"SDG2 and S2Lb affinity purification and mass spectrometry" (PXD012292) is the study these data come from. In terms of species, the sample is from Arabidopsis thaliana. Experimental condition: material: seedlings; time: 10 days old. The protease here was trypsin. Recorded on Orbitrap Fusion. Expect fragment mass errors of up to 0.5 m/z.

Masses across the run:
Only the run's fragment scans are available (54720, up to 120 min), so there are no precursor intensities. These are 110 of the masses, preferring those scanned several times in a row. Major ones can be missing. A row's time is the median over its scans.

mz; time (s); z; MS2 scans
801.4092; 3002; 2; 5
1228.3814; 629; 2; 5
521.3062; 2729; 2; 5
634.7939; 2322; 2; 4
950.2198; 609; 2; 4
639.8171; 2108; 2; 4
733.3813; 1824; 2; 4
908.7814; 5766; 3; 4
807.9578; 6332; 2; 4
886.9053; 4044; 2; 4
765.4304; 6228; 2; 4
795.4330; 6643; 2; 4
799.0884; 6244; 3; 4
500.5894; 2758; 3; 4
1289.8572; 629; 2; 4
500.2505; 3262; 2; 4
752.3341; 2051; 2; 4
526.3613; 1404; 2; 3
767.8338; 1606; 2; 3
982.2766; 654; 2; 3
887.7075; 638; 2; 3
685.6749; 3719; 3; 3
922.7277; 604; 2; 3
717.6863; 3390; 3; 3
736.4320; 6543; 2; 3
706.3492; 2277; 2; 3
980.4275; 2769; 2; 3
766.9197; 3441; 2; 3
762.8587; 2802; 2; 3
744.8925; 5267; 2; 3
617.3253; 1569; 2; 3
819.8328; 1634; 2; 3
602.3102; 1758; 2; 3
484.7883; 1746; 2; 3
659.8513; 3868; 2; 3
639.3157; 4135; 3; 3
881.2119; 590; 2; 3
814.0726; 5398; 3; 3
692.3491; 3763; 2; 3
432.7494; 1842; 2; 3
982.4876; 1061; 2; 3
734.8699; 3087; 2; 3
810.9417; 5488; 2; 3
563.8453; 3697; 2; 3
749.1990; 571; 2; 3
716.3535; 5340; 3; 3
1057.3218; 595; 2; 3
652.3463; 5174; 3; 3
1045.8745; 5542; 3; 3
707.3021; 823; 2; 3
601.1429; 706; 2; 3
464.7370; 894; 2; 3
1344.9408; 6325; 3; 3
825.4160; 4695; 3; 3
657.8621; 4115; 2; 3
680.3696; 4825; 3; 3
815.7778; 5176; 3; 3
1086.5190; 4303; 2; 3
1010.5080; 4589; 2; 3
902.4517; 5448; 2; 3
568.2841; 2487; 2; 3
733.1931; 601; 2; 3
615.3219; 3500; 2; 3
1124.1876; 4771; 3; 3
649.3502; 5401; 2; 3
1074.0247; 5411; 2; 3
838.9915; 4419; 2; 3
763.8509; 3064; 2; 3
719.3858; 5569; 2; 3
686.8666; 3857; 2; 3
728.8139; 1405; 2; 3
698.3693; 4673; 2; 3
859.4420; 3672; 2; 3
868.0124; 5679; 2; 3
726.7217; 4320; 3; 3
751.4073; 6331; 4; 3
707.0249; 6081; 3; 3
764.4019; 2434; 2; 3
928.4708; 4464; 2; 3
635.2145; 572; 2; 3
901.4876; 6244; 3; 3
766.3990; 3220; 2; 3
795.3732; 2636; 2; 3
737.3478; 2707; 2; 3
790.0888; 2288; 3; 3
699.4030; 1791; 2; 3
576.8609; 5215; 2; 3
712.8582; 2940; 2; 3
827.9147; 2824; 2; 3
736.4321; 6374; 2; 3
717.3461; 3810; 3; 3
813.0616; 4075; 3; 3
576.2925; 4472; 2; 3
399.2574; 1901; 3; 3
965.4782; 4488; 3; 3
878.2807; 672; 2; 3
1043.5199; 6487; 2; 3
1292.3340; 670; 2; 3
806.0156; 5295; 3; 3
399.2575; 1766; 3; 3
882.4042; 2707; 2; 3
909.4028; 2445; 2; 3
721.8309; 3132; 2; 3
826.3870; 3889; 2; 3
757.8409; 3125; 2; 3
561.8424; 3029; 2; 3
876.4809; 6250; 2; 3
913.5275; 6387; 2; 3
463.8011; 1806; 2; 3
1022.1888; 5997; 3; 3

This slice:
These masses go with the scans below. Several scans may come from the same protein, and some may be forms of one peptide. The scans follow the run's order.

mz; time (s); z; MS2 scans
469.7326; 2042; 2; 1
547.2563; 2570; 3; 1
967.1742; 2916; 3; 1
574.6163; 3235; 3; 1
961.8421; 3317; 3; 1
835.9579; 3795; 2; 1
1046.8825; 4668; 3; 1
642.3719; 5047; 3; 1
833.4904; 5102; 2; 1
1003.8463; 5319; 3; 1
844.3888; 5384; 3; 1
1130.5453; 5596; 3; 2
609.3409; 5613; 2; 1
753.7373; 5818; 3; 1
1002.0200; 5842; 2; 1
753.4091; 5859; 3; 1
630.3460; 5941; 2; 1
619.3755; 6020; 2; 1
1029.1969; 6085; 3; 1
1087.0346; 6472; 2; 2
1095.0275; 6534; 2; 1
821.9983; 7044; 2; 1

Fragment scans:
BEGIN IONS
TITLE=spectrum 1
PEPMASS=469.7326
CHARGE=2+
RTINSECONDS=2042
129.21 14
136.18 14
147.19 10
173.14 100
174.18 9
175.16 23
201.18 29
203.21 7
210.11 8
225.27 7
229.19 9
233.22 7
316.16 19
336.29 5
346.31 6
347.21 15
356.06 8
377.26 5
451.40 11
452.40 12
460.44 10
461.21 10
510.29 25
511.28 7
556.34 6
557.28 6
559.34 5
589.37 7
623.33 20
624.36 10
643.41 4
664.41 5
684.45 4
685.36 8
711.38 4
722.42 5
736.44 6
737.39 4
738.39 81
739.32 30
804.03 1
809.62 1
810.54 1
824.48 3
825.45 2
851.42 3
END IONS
Putative peptide: SIDLYGDR, probability 99%
Source protein: Probable 3-hydroxyisobutyrate dehydrogenase-like 1, mitochondrial (At4g29120, Q9SZE1)
Ions assigned: 136.18 = Imm-Y; 173.14 = a2; 175.16 = y1; 201.18 = b2; 316.16 = b3; 347.21 = y3; 510.29 = y4; 511.28 = y4 iso1; 623.33 = y5; 624.36 = y5 iso1; 736.44 = a7; 738.39 = y6; 739.32 = y6 iso1; 851.42 = y7

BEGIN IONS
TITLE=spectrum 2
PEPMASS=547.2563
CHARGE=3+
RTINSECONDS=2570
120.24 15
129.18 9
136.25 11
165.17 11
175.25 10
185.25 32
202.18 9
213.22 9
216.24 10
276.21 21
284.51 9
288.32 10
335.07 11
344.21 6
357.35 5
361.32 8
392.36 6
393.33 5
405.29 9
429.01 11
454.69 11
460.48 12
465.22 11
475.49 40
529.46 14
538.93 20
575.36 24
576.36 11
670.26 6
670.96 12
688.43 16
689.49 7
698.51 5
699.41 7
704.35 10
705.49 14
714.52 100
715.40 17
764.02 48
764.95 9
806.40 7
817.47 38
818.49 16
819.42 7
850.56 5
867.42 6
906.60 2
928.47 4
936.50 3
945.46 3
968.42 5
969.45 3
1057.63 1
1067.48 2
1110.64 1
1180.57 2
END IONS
Putative peptide: LVC[Carbamidomethyl]REDYEDVWR, probability 99%
Source protein: Calcium-dependent protein kinase 4 (CPK4, Q38869) (or a close relative)
Ions assigned: 136.25 = Imm-Y; 175.25 = y1; 185.25 = a2; 213.22 = b2; 288.32 = y4(2+); 344.21 = y2-NH3; 361.32 = y2; 460.48 = y3; 529.46 = b4; 575.36 = y4; 576.36 = y4 iso1; 704.35 = y5; 705.49 = y10-H2O(2+); 714.52 = y10(2+); 764.02 = y11(2+); 850.56 = y6-NH3; 867.42 = y6; 936.50 = b7; 1180.57 = b9

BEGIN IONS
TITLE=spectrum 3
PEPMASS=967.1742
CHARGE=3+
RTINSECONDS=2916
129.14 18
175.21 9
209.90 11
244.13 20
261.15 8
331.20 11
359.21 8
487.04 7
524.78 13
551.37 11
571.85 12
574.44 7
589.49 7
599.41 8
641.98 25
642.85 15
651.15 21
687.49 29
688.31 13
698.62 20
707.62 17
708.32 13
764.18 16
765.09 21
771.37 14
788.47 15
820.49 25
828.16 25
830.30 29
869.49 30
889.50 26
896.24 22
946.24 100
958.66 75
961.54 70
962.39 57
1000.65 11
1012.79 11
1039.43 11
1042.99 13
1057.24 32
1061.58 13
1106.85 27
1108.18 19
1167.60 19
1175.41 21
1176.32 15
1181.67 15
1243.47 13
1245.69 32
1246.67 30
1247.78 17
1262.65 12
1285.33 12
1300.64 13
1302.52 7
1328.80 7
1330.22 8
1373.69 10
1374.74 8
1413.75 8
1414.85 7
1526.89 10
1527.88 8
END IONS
Putative peptide: ALNDHHVLLEGTLLKPNM[Oxidation]VTPGSDSPK, probability 99%
Source protein: Fructose-bisphosphate aldolase 5, cytosolic (FBA5, O65581)
Ions assigned: 129.14 = y1-H2O; 244.13 = y2; 331.20 = y3; 551.37 = b5; 571.85 = b10(2+); 651.15 = b12(2+); 687.49 = y7 or y13(2+); 698.62 = b13-H2O(2+); 707.62 = b13(2+); 764.18 = b14(2+); 788.47 = y8; 828.16 = b15(2+); 869.49 = y9-H2O; 961.54 = parent-H2O(3+); 1000.65 = y19(2+); 1057.24 = y20(2+); 1106.85 = y21(2+); 1175.41 = y22(2+) or b22-H2O(2+); 1181.67 = b11-H2O; 1245.69 = y12; 1246.67 = y12 iso1; 1285.33 = b24(2+); 1300.64 = b12; 1328.80 = b25(2+); 1373.69 = y13; 1374.74 = y13 iso1; 1413.75 = b13; 1526.89 = b14; 1527.88 = b14 iso1

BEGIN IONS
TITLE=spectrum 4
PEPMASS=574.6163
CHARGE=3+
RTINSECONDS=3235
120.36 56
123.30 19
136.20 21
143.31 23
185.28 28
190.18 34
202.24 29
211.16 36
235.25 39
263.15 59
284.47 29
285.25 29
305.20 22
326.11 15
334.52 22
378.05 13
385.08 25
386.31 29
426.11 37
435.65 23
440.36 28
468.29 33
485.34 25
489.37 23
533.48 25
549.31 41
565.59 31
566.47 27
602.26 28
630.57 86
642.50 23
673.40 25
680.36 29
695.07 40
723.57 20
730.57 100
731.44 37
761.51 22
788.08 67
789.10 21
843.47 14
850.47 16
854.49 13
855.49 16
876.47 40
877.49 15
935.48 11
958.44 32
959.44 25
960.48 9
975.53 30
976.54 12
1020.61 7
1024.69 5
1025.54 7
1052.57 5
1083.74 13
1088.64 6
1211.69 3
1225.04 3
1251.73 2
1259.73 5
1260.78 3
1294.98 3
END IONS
Putative peptide: FDAEGNLVDEVTKER, probability 99%
Source protein: NADPH:quinone oxidoreductase (NQR, Q9LK88)
Ions assigned: 120.36 = Imm-F; 235.25 = a2; 263.15 = b2; 326.11 = y8(3+); 533.48 = y4; 602.26 = y10(2+); 630.57 = y11(2+); 695.07 = y12(2+); 730.57 = y13(2+); 761.51 = y6; 788.08 = y14(2+); 876.47 = y7; 877.49 = y7 iso1; 975.53 = y8; 976.54 = y8 iso1; 1088.64 = y9; 1259.73 = y11; 1260.78 = y11 iso1

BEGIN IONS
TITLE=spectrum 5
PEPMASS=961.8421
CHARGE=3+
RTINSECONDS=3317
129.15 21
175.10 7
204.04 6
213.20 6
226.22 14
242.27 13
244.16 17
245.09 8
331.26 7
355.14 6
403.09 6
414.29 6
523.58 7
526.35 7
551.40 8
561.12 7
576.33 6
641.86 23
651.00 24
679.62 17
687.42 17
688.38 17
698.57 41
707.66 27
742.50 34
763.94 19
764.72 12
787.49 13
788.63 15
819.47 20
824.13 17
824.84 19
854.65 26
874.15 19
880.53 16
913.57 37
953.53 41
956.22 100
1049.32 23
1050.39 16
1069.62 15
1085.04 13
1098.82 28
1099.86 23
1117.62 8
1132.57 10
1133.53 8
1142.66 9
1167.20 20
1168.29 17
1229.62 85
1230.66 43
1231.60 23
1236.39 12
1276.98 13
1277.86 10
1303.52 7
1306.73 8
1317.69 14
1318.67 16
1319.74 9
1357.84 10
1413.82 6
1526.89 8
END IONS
Against scan 3, the neutral mass is about 16.00 Da lighter. The peaks in common include that scan's b12(2+), b13, b13(2+), b14, b14(2+), y2, y3 and y8. Shifted by that mass, divided by the ion's charge: that scan's b24(2+) to 1276.98, y12 to 1229.62, y13 to 1357.84, y20(2+) to 1049.32, y21(2+) to 1098.82.
Putative peptide: ALNDHHVLLEGTLLKPNMVTPGSDSPK, probability 99%
Source protein: Fructose-bisphosphate aldolase 5, cytosolic (FBA5, O65581)
Ions assigned: 129.15 = y1-H2O; 226.22 = y2-H2O; 244.16 = y2; 331.26 = y3; 414.29 = b4; 551.40 = b5; 651.00 = b12(2+); 679.62 = y13(2+); 687.42 = y7; 698.57 = b13-H2O(2+); 707.66 = b13(2+); 763.94 = b14(2+); 787.49 = b7; 788.63 = y8; 824.13 = y23(3+); 913.57 = b26(3+); 956.22 = parent-H2O(3+); 1049.32 = y20(2+); 1098.82 = y21(2+); 1132.57 = y11; 1133.53 = y11 iso1; 1142.66 = b10; 1167.20 = y22(2+) or b22-H2O(2+); 1229.62 = y12; 1230.66 = y12 iso1; 1276.98 = b24(2+); 1357.84 = y13; 1413.82 = b13; 1526.89 = b14

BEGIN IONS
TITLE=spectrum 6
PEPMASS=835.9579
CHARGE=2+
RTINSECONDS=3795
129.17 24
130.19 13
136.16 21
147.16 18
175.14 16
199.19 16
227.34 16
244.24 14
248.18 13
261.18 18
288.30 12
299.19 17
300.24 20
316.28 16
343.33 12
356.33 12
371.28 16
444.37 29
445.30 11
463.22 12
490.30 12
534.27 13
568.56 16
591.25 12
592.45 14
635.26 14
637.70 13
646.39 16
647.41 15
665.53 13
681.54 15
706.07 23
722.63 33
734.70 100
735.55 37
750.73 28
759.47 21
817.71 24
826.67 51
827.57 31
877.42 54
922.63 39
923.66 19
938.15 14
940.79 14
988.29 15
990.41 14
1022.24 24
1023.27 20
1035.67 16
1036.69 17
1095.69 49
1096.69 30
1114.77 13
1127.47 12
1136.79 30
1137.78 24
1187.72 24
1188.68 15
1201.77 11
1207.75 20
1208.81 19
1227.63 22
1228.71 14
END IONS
Putative peptide: SDPYATIYIRPVFK picked at isotope +1, probability 90%; alternatively LLDQSSVSHLFPVTK, probability 5%
Ions assigned (best match): 129.17 = y1-H2O; 136.16 = Imm-Y; 147.16 = y1; 175.14 = a2; 300.24 = b3; 463.22 = b4; 490.30 = y4; 534.27 = b5; 635.26 = b6; 646.39 = y5; 734.70 = y12(2+); 759.47 = y6; 826.67 = parent-H2O(2+); 922.63 = y7; 923.66 = y7 iso1; 1035.67 = y8; 1136.79 = y9; 1137.78 = y9 iso1; 1207.75 = y10; 1208.81 = y10 iso1

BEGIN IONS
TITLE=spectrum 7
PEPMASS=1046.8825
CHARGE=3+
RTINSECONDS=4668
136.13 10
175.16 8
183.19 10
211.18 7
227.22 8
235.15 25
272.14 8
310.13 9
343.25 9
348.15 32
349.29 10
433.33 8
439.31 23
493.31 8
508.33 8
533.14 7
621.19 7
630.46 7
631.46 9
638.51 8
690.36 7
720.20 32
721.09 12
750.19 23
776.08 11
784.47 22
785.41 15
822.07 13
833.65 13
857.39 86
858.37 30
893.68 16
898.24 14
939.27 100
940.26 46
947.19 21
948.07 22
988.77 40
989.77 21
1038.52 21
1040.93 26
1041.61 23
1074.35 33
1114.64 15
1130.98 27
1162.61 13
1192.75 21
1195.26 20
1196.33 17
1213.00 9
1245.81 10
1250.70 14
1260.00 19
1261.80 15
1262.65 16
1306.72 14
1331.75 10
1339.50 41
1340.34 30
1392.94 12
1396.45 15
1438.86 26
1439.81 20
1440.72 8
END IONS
Putative peptide: YAIIC[Carbamidomethyl]QENGLVPIVEPEVLTDGSHDIKK picked at isotope +1, probability 85%
Source protein: Fructose-bisphosphate aldolase 5, cytosolic (FBA5, O65581)
Ions assigned: 136.13 = Imm-Y; 235.15 = b2; 348.15 = b3; 433.33 = a4; 621.19 = b5; 720.20 = y13(2+); 784.47 = y7 or y14(2+); 939.27 = y17(2+); 988.77 = y18(2+); 1040.93 = parent-H2O(3+); 1130.98 = y21(2+); 1162.61 = b10; 1195.26 = y22(2+); 1261.80 = b11; 1339.50 = y24(2+); 1438.86 = y13; 1439.81 = y13 iso1

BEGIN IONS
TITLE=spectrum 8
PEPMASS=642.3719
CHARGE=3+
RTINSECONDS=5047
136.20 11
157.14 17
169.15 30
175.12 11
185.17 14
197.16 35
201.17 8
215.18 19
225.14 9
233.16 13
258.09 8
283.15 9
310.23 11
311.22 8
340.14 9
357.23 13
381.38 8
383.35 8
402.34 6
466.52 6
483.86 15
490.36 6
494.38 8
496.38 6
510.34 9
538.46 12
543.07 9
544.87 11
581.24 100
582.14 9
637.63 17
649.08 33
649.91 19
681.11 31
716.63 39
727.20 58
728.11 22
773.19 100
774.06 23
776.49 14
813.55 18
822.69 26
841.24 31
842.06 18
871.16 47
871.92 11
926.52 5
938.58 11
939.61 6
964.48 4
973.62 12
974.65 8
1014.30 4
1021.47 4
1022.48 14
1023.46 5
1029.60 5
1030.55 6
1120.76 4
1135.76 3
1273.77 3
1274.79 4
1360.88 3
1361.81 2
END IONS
Putative peptide: ALPVIASPTHYLFQIVR, probability 99%
Source protein: AP-3 complex subunit mu (AP3M, F4I562)
Ions assigned: 136.20 = Imm-Y; 157.14 = a2 or y1-H2O; 175.12 = y1; 185.17 = b2; 258.09 = y4(2+); 283.15 = b6(2+); 381.38 = b4; 538.46 = y8(2+); 581.24 = y15(3+); 637.63 = y10(2+); 681.11 = y11(2+); 716.63 = y12(2+); 773.19 = y13(2+); 813.55 = y14-H2O(2+); 822.69 = y14(2+); 871.16 = y15(2+); 938.58 = y7; 939.61 = y7 iso1; 1273.77 = y10; 1360.88 = y11; 1361.81 = y11 iso1

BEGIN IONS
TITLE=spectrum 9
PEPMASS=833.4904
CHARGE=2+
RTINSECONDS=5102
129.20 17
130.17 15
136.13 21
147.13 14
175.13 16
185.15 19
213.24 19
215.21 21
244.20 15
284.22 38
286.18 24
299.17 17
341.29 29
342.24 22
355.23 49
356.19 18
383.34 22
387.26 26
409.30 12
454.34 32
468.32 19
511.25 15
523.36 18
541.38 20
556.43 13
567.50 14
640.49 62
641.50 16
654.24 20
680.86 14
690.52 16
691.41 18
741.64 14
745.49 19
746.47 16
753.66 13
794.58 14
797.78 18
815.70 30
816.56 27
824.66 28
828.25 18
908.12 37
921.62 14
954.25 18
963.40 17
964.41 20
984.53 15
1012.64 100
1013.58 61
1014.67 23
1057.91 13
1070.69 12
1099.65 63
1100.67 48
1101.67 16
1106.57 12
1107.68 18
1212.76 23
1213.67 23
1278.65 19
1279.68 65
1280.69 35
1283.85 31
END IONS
Putative peptide: VIAVALSPVAPC[Carbamidomethyl]LSLR, probability 99%
Source protein: Methionine--tRNA ligase, chloroplastic/mitochondrial (OVA1, Q9M2T9)
Ions assigned: 175.13 = y1; 185.15 = a2; 213.24 = b2; 284.22 = b3; 383.34 = b4; 454.34 = b5; 567.50 = b6; 745.49 = y6; 816.56 = y7; 824.66 = parent-H2O(2+); 921.62 = b10; 1012.64 = y9; 1013.58 = y9 iso1; 1099.65 = y10; 1100.67 = y10 iso1; 1212.76 = y11; 1283.85 = y12

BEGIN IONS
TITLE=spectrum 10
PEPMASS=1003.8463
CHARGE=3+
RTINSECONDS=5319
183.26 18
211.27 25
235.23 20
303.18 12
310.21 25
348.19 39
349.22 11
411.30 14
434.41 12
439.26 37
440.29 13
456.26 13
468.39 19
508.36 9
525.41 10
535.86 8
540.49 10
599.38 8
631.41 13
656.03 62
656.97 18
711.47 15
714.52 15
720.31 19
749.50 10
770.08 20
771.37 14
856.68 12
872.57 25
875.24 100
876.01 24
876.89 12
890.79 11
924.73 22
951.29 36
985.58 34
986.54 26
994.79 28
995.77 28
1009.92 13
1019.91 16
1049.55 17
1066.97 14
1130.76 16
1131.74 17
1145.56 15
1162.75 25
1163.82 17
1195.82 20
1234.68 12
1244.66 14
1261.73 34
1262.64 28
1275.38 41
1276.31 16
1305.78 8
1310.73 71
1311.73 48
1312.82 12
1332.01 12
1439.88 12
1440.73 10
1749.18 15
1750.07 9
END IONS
Putative peptide: YAIIC[Carbamidomethyl]QENGLVPIVEPEVLTDGSHDIK, probability 99%
Source protein: Fructose-bisphosphate aldolase 5, cytosolic (FBA5, O65581)
Ions assigned: 235.23 = b2; 348.19 = b3; 599.38 = y5; 656.03 = y12(2+); 711.47 = y13-H2O(2+) or y20(3+); 720.31 = y13(2+); 749.50 = b6; 770.08 = y14(2+); 771.37 = y7; 872.57 = y8; 875.24 = y16(2+); 924.73 = y17(2+); 985.58 = y9; 986.54 = y9 iso1; 1009.92 = y19(2+); 1049.55 = b9; 1066.97 = y20(2+); 1145.56 = b10-NH3; 1162.75 = b10; 1163.82 = b10 iso1; 1244.66 = b11-NH3; 1261.73 = b11; 1262.64 = b11 iso1; 1275.38 = y23(2+); 1310.73 = y12; 1311.73 = y12 iso1; 1332.01 = y24(2+); 1439.88 = y13; 1440.73 = y13 iso1; 1749.18 = y16; 1750.07 = y16 iso1

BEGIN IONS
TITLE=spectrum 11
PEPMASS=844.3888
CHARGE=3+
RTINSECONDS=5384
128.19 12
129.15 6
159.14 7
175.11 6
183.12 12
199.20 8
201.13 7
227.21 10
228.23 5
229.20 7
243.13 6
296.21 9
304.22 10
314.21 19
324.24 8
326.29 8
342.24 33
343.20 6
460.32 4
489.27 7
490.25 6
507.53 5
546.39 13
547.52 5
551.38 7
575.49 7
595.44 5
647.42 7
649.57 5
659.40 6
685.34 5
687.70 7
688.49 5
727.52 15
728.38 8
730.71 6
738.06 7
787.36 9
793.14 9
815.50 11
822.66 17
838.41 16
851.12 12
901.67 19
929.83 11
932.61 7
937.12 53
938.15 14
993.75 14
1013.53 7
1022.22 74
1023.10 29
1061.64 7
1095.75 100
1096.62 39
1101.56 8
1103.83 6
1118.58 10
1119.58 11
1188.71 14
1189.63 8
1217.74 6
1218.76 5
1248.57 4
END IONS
Putative peptide: [Acetyl]-IWFGIATAHDFESHDDITEER, probability 85%
Source protein: Photosystem I P700 chlorophyll a apoprotein A2 (psaB, P56767)
Ions assigned: 128.19 = a1; 159.14 = Imm-W; 175.11 = y1; 304.22 = y2; 314.21 = a2; 324.24 = b2-H2O or y5(2+); 342.24 = b2; 489.27 = b3; 546.39 = b4; 547.52 = b4 iso1; 551.38 = y9(2+); 647.42 = y5; 659.40 = b5; 793.14 = y20(3+); 815.50 = y13(2+); 838.41 = parent-H2O(3+); 851.12 = y14(2+); 901.67 = y15(2+); 937.12 = y16(2+); 993.75 = y17(2+); 1022.22 = y18(2+); 1095.75 = y19(2+); 1101.56 = y9; 1188.71 = y20(2+)

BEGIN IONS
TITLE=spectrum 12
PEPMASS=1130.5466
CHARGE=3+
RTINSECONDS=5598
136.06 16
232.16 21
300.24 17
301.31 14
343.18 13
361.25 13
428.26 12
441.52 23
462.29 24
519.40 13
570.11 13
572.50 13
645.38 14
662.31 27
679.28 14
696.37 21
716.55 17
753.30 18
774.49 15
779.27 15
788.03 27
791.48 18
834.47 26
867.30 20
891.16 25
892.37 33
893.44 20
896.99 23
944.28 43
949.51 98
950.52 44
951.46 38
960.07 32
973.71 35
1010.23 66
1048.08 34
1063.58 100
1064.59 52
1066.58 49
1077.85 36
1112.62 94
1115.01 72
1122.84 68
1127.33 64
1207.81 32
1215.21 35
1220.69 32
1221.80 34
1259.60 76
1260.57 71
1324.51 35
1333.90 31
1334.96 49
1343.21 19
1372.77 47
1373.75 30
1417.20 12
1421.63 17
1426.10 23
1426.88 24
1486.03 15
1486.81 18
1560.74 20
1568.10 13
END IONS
Putative peptide: AALNAVDDGHAGLQGLGGDATLLFYGTEEATEGR, probability 99%
Source protein: 1,4-dihydroxy-2-naphthoyl-CoA synthase, peroxisomal (MENB, Q8GYN9)
Ions assigned: 136.06 = Imm-Y; 232.16 = y2; 343.18 = y3-H2O; 361.25 = y3; 441.52 = b5; 462.29 = y4; 645.38 = y6-NH3; 662.31 = y6; 753.30 = b8-NH3; 774.49 = y7-NH3; 791.48 = y7; 867.30 = b19(2+); 892.37 = y8; 893.44 = y8 iso1; 944.28 = y18(2+); 949.51 = y9; 950.52 = y9 iso1; 1112.62 = y10; 1259.60 = y11; 1260.57 = y11 iso1; 1333.90 = b14; 1372.77 = y12; 1426.10 = y28(2+); 1486.81 = b16-NH3; 1560.74 = b17; 1568.10 = y31(2+)

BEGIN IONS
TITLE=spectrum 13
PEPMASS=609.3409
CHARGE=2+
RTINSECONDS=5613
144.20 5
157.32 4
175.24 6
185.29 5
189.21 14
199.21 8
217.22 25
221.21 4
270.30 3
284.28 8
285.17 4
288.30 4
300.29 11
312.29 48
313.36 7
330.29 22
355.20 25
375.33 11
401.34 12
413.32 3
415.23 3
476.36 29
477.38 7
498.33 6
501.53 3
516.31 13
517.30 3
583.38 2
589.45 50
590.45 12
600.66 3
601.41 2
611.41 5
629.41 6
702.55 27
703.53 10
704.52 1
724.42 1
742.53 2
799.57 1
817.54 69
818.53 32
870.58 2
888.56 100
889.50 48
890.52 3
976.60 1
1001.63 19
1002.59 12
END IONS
Putative peptide: DTIADIITSIR, probability 99%
Source protein: Small ribosomal subunit protein uS8c (rps8, P56801)
Ions assigned: 157.32 = y1-H2O; 175.24 = y1; 189.21 = a2; 199.21 = b2-H2O; 217.22 = b2; 270.30 = y2-H2O; 288.30 = y2; 312.29 = b3-H2O; 330.29 = b3; 375.33 = y3; 401.34 = b4; 476.36 = y4; 477.38 = y4 iso1; 498.33 = b5-H2O; 501.53 = y9(2+); 516.31 = b5; 517.30 = b5 iso1; 589.45 = y5; 590.45 = y5 iso1; 611.41 = b6-H2O; 629.41 = b6; 702.55 = y6; 703.53 = y6 iso1; 724.42 = b7-H2O; 742.53 = b7; 799.57 = y7-H2O; 817.54 = y7; 818.53 = y7 iso1; 870.58 = y8-H2O; 888.56 = y8; 889.50 = y8 iso1; 1001.63 = y9; 1002.59 = y9 iso1

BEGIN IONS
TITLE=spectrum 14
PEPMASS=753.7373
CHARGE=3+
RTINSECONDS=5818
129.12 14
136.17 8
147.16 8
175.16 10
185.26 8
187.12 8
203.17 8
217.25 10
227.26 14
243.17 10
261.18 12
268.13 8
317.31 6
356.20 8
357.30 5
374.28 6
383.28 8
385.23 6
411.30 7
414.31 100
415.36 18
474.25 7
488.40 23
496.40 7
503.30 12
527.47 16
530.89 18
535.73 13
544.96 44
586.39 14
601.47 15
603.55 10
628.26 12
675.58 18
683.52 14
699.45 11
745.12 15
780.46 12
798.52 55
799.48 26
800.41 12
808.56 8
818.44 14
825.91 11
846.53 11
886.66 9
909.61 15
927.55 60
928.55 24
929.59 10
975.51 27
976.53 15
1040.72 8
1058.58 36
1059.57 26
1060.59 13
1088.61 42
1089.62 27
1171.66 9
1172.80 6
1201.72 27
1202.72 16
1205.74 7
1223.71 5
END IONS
Putative peptide: TTDGKPFVELLMEN[Deamidated]GVIPGIK, probability 99%
Source protein: Fructose-bisphosphate aldolase 5, cytosolic (FBA5, O65581)
Ions assigned: 129.12 = y1-H2O; 147.16 = y1; 175.16 = a2; 185.26 = b2-H2O; 203.17 = b2; 243.17 = y2-NH3; 317.31 = y3; 374.28 = b7(2+); 414.31 = y4; 415.36 = y4 iso1; 488.40 = b9(2+); 503.30 = b5; 527.47 = y5; 544.96 = b10(2+); 586.39 = y11(2+); 601.47 = b11(2+); 683.52 = y7; 798.52 = y8; 799.48 = y8 iso1; 808.56 = b15-H2O(2+); 818.44 = a8; 846.53 = b8; 909.61 = y9-H2O; 927.55 = y9; 928.55 = y9 iso1; 975.51 = b9; 976.53 = b9 iso1; 1058.58 = y10; 1059.57 = y10 iso1; 1088.61 = b10; 1089.62 = b10 iso1; 1171.66 = y11; 1172.80 = y11 iso1; 1201.72 = b11; 1202.72 = b11 iso1

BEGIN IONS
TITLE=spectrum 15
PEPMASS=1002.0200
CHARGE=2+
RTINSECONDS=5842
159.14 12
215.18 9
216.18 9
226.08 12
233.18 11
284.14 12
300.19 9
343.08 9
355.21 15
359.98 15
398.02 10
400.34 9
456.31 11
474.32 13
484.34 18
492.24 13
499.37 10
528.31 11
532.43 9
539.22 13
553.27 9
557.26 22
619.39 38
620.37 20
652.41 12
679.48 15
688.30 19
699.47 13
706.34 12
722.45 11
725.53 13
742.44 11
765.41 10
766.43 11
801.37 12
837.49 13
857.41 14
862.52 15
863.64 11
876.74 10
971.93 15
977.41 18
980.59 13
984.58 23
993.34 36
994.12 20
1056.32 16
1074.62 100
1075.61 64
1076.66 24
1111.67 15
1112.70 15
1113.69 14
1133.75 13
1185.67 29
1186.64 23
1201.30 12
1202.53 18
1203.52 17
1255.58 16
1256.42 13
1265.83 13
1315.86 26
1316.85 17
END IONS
Putative peptide: SVSVSDILQPDGSVPDFLK, probability 90%
Source protein: HXXXD-type acyl-transferase family protein (At3g50270, A0A384L9F6)
Ions assigned: 159.14 = a2; 355.21 = b4-H2O; 557.26 = b6-H2O; 619.39 = y5; 620.37 = y5 iso1; 688.30 = b7; 801.37 = b8; 862.52 = y8; 863.64 = y8 iso1; 977.41 = y9; 993.34 = parent-H2O(2+); 1074.62 = y10; 1075.61 = y10 iso1; 1202.53 = y11; 1203.52 = y11 iso1; 1315.86 = y12; 1316.85 = y12 iso1

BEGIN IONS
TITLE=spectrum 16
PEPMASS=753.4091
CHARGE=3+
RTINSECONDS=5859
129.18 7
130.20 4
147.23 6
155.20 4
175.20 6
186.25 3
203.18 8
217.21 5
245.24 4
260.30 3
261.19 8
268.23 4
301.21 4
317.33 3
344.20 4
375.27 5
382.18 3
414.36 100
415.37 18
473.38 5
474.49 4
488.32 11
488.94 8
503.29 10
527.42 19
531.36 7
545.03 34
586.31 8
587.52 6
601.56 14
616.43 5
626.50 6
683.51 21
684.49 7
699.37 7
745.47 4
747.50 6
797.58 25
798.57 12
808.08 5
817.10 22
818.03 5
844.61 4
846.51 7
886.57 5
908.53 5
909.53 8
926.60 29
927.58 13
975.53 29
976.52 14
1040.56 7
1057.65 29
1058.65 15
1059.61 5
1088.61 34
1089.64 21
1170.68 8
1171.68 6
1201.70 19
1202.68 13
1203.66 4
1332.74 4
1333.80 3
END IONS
Against scan 14, this peptide measures about 0.98 Da lighter. The peaks in common include scan 14's b10(2+), b11, b11(2+), y1, y3, y4, y5 and y7.
Putative peptide: TTDGKPFVELLMENGVIPGIK, probability 99%
Source protein: Fructose-bisphosphate aldolase 5, cytosolic (FBA5, O65581)
Ions assigned: 129.18 = y1-H2O; 147.23 = y1; 175.20 = a2; 203.18 = b2; 260.30 = y2; 317.33 = y3; 375.27 = b4; 414.36 = y4; 415.37 = y4 iso1; 488.32 = b9(2+); 503.29 = b5; 527.42 = y5; 545.03 = b10(2+); 601.56 = b11(2+); 626.50 = y6; 683.51 = y7; 684.49 = y7 iso1; 797.58 = y8; 798.57 = y8 iso1; 808.08 = b15-H2O(2+); 817.10 = b15(2+); 846.51 = b8; 908.53 = y9-H2O; 909.53 = y9-NH3; 926.60 = y9; 927.58 = y9 iso1; 975.53 = b9; 976.52 = b9 iso1; 1040.56 = y10-NH3; 1057.65 = y10; 1058.65 = y10 iso1; 1088.61 = b10; 1089.64 = b10 iso1; 1170.68 = y11; 1171.68 = y11 iso1; 1201.70 = b11; 1202.68 = b11 iso1; 1332.74 = b12; 1333.80 = b12 iso1

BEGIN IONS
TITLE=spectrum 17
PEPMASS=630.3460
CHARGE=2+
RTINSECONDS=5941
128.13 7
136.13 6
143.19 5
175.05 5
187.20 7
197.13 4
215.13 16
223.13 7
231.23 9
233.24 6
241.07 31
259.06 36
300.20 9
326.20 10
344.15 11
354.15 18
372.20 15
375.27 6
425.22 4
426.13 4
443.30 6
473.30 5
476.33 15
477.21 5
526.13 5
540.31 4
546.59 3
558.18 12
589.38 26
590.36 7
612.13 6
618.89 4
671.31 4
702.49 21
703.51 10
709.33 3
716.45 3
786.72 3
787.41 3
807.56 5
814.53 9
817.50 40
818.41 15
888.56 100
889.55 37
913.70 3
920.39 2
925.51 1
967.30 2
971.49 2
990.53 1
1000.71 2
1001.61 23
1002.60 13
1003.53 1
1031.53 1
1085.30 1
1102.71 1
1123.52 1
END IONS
Compared with scan 13, the neutral mass is about 42.01 Da heavier. The peaks in common include scan 13's y1, y3, y4, y5, y6, y7, y8 and y9. Shifted by that mass: scan 13's b2 to 259.06, b3 to 372.20, b4 to 443.30, b5 to 558.18, b6 to 671.31.
Putative peptide: [Acetyl]-DTIADIITSIR, probability 60%
Source protein: Small ribosomal subunit protein uS8c (rps8, P56801), if the peptide is right
Ions assigned: 175.05 = y1; 231.23 = a2; 241.07 = b2-H2O; 259.06 = b2; 344.15 = a3; 354.15 = b3-H2O; 372.20 = b3; 375.27 = y3; 425.22 = b4-H2O; 443.30 = b4; 476.33 = y4; 477.21 = y4 iso1; 540.31 = b5-H2O; 558.18 = b5; 589.38 = y5; 590.36 = y5 iso1; 671.31 = b6; 702.49 = y6; 703.51 = y6 iso1; 817.50 = y7; 818.41 = y7 iso1; 888.56 = y8; 889.55 = y8 iso1; 1001.61 = y9; 1002.60 = y9 iso1; 1102.71 = y10

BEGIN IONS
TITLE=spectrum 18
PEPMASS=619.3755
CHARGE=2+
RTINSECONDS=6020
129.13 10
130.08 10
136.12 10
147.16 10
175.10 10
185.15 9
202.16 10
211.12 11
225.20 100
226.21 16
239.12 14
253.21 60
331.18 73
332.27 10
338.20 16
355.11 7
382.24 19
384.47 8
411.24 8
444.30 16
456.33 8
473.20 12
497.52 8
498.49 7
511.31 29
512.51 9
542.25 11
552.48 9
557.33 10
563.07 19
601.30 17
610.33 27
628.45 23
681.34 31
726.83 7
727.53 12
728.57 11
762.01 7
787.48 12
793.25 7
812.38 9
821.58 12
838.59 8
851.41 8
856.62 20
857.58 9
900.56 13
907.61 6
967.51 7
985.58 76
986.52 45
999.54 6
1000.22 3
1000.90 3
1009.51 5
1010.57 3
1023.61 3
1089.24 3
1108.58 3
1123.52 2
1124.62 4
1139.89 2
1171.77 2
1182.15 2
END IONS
Putative peptide: unknown

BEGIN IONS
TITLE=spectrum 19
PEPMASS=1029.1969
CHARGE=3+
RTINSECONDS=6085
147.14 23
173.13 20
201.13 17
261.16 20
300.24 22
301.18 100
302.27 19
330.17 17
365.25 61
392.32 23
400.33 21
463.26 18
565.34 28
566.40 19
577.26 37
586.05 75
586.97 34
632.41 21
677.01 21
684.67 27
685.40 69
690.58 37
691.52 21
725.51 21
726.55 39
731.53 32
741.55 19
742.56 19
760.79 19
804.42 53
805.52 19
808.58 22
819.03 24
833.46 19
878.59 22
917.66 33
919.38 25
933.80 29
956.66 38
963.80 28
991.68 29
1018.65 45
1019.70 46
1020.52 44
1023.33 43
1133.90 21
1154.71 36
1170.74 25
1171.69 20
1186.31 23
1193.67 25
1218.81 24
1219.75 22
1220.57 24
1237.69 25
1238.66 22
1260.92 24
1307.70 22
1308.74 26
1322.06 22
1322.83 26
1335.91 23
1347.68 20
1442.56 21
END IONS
Putative peptide: TVPPAVPGIVFLSGGQSEEEATLNLNAMNK picked at isotope +2, probability 90%
Source protein: Fructose-bisphosphate aldolase 5, cytosolic (FBA5, O65581)
Ions assigned: 147.14 = y1; 173.13 = a2; 201.13 = b2; 261.16 = y2; 392.32 = y3; 463.26 = y4; 565.34 = b6; 577.26 = y5; 690.58 = y6; 691.52 = y6 iso1; 804.42 = y7; 805.52 = y7 iso1; 917.66 = y8; 933.80 = b19(2+); 1018.65 = y9; 1218.81 = y11; 1219.75 = y11 iso1; 1335.91 = b14; 1347.68 = y12; 1442.56 = y28(2+)

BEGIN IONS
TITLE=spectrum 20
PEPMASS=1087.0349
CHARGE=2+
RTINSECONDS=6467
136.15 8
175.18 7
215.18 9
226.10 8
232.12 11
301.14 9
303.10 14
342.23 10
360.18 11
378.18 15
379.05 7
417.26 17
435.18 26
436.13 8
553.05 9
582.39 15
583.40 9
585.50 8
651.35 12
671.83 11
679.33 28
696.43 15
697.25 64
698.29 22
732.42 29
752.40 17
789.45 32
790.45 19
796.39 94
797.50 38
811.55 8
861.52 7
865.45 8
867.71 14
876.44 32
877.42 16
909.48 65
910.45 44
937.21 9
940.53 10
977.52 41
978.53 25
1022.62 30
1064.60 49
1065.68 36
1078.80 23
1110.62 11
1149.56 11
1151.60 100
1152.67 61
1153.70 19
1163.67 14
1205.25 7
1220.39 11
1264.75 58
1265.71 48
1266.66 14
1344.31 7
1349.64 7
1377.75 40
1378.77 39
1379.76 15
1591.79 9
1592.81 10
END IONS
Putative peptide: [Delta:H(2)C(2)]-TSYGFDVLLSSTSGPAFNAGR, probability 85%
Source protein: Photosystem I P700 chlorophyll a apoprotein A2 (psaB, P56767)
Ions assigned: 136.15 = Imm-Y; 175.18 = y1; 215.18 = b2; 232.12 = y2; 303.10 = y3; 360.18 = b3-H2O; 378.18 = b3; 417.26 = y4 or b4-H2O; 435.18 = b4; 436.13 = b4 iso1; 582.39 = b5; 679.33 = b6-H2O; 697.25 = b6; 698.29 = b6 iso1; 732.42 = y7; 789.45 = y8; 790.45 = y8 iso1; 796.39 = b7; 797.50 = b7 iso1; 876.44 = y9; 877.42 = y9 iso1; 909.48 = b8; 910.45 = b8 iso1; 977.52 = y10; 978.53 = y10 iso1; 1022.62 = b9; 1064.60 = y11; 1065.68 = y11 iso1; 1151.60 = y12; 1152.67 = y12 iso1; 1264.75 = y13; 1265.71 = y13 iso1; 1377.75 = y14; 1378.77 = y14 iso1; 1591.79 = y16 or b16-H2O

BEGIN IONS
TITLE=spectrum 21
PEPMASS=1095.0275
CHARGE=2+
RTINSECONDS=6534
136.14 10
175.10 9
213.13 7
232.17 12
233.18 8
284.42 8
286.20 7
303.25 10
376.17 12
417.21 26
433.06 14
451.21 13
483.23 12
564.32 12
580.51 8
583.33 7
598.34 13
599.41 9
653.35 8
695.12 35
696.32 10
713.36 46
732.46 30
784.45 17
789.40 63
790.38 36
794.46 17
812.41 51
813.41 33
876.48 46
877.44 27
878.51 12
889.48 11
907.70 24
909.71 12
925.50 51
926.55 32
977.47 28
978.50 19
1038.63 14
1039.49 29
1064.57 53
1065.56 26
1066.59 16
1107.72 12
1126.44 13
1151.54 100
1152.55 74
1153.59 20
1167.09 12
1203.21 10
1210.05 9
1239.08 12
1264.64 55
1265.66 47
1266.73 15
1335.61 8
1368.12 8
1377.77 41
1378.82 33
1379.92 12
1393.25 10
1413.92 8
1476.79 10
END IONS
Relative to scan 20, the neutral mass is about 15.99 Da heavier. Recurring here: scan 20's y7, y8, y9, y10, y11, y12, y13 and y14. Shifted by that mass: that scan's b4 to 451.21, b5 to 598.34, b6 to 713.36, b7 to 812.41, b8 to 925.50.
Putative peptide: [Acetyl]-TSYGFDVLLSSTSGPAFNAGR, probability 50%
Source protein: Photosystem I P700 chlorophyll a apoprotein A2 (psaB, P56767), if the peptide is right
Ions assigned: 136.14 = Imm-Y; 175.10 = y1; 213.13 = b2-H2O; 232.17 = y2; 286.20 = y3-NH3; 303.25 = y3; 376.17 = b3-H2O; 417.21 = y4; 451.21 = b4; 564.32 = y5; 598.34 = b5; 713.36 = b6; 732.46 = y7; 784.45 = a7; 789.40 = y8; 790.38 = y8 iso1; 794.46 = b7-H2O; 812.41 = b7; 813.41 = b7 iso1; 876.48 = y9; 877.44 = y9 iso1; 889.48 = y18-H2O(2+); 925.50 = b8; 926.55 = b8 iso1; 977.47 = y10; 978.50 = y10 iso1; 1038.63 = b9; 1064.57 = y11; 1065.56 = y11 iso1; 1151.54 = y12; 1152.55 = y12 iso1; 1264.64 = y13; 1265.66 = y13 iso1; 1377.77 = y14; 1378.82 = y14 iso1; 1476.79 = y15

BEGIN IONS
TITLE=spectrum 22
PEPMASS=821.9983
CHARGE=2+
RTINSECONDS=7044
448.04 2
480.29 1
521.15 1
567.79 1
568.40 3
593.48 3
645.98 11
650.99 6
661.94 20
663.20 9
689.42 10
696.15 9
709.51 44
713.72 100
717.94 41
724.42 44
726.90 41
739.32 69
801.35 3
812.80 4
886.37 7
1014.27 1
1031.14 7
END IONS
Putative peptide: no reliable match

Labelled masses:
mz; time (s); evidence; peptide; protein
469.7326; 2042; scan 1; SIDLYGDR; At4g29120
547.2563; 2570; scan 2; LVC[Carbamidomethyl]REDYEDVWR; CPK4 (or a close relative)
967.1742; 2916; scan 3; ALNDHHVLLEGTLLKPNM[Oxidation]VTPGSDSPK; FBA5
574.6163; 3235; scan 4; FDAEGNLVDEVTKER; NQR
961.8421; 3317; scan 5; ALNDHHVLLEGTLLKPNMVTPGSDSPK; FBA5
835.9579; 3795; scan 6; SDPYATIYIRPVFK picked at isotope +1; -
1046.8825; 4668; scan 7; YAIIC[Carbamidomethyl]QENGLVPIVEPEVLTDGSHDIKK picked at isotope +1; FBA5
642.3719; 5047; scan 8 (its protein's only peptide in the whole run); ALPVIASPTHYLFQIVR; AP3M (rests on one peptide)
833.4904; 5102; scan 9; VIAVALSPVAPC[Carbamidomethyl]LSLR; OVA1
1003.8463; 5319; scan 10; YAIIC[Carbamidomethyl]QENGLVPIVEPEVLTDGSHDIK; FBA5
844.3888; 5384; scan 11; [Acetyl]-IWFGIATAHDFESHDDITEER; psaB
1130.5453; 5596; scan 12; AALNAVDDGHAGLQGLGGDATLLFYGTEEATEGR; MENB
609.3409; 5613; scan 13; DTIADIITSIR; rps8
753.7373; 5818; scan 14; TTDGKPFVELLMEN[Deamidated]GVIPGIK; FBA5
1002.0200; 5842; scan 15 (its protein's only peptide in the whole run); SVSVSDILQPDGSVPDFLK; HXXXD-type acyl-transferase family protein (A0A384L9F6) (rests on one peptide)
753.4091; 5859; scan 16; TTDGKPFVELLMENGVIPGIK; FBA5
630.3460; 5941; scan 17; [Acetyl]-DTIADIITSIR (uncertain); rps8, if the peptide is right
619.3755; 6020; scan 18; unknown; -
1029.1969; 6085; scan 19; TVPPAVPGIVFLSGGQSEEEATLNLNAMNK picked at isotope +2; FBA5
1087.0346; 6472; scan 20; [Delta:H(2)C(2)]-TSYGFDVLLSSTSGPAFNAGR; psaB
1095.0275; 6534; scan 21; [Acetyl]-TSYGFDVLLSSTSGPAFNAGR (uncertain); psaB, if the peptide is right
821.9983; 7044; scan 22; unknown; -

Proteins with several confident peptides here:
- Scans 3, 5, 7, 10, 14, 16 and 19: 5 peptides of Fructose-bisphosphate aldolase 5, cytosolic (FBA5, O65581). These scans cover residues 83-103, 169-196, 211-237 and 254-283 of its 358 residues.
- Scans 11 and 20: 2 peptides of Photosystem I P700 chlorophyll a apoprotein A2 (psaB, P56767). These scans cover residues 21-41 and 470-490 of its 734 residues. Scan 21 may belong here too.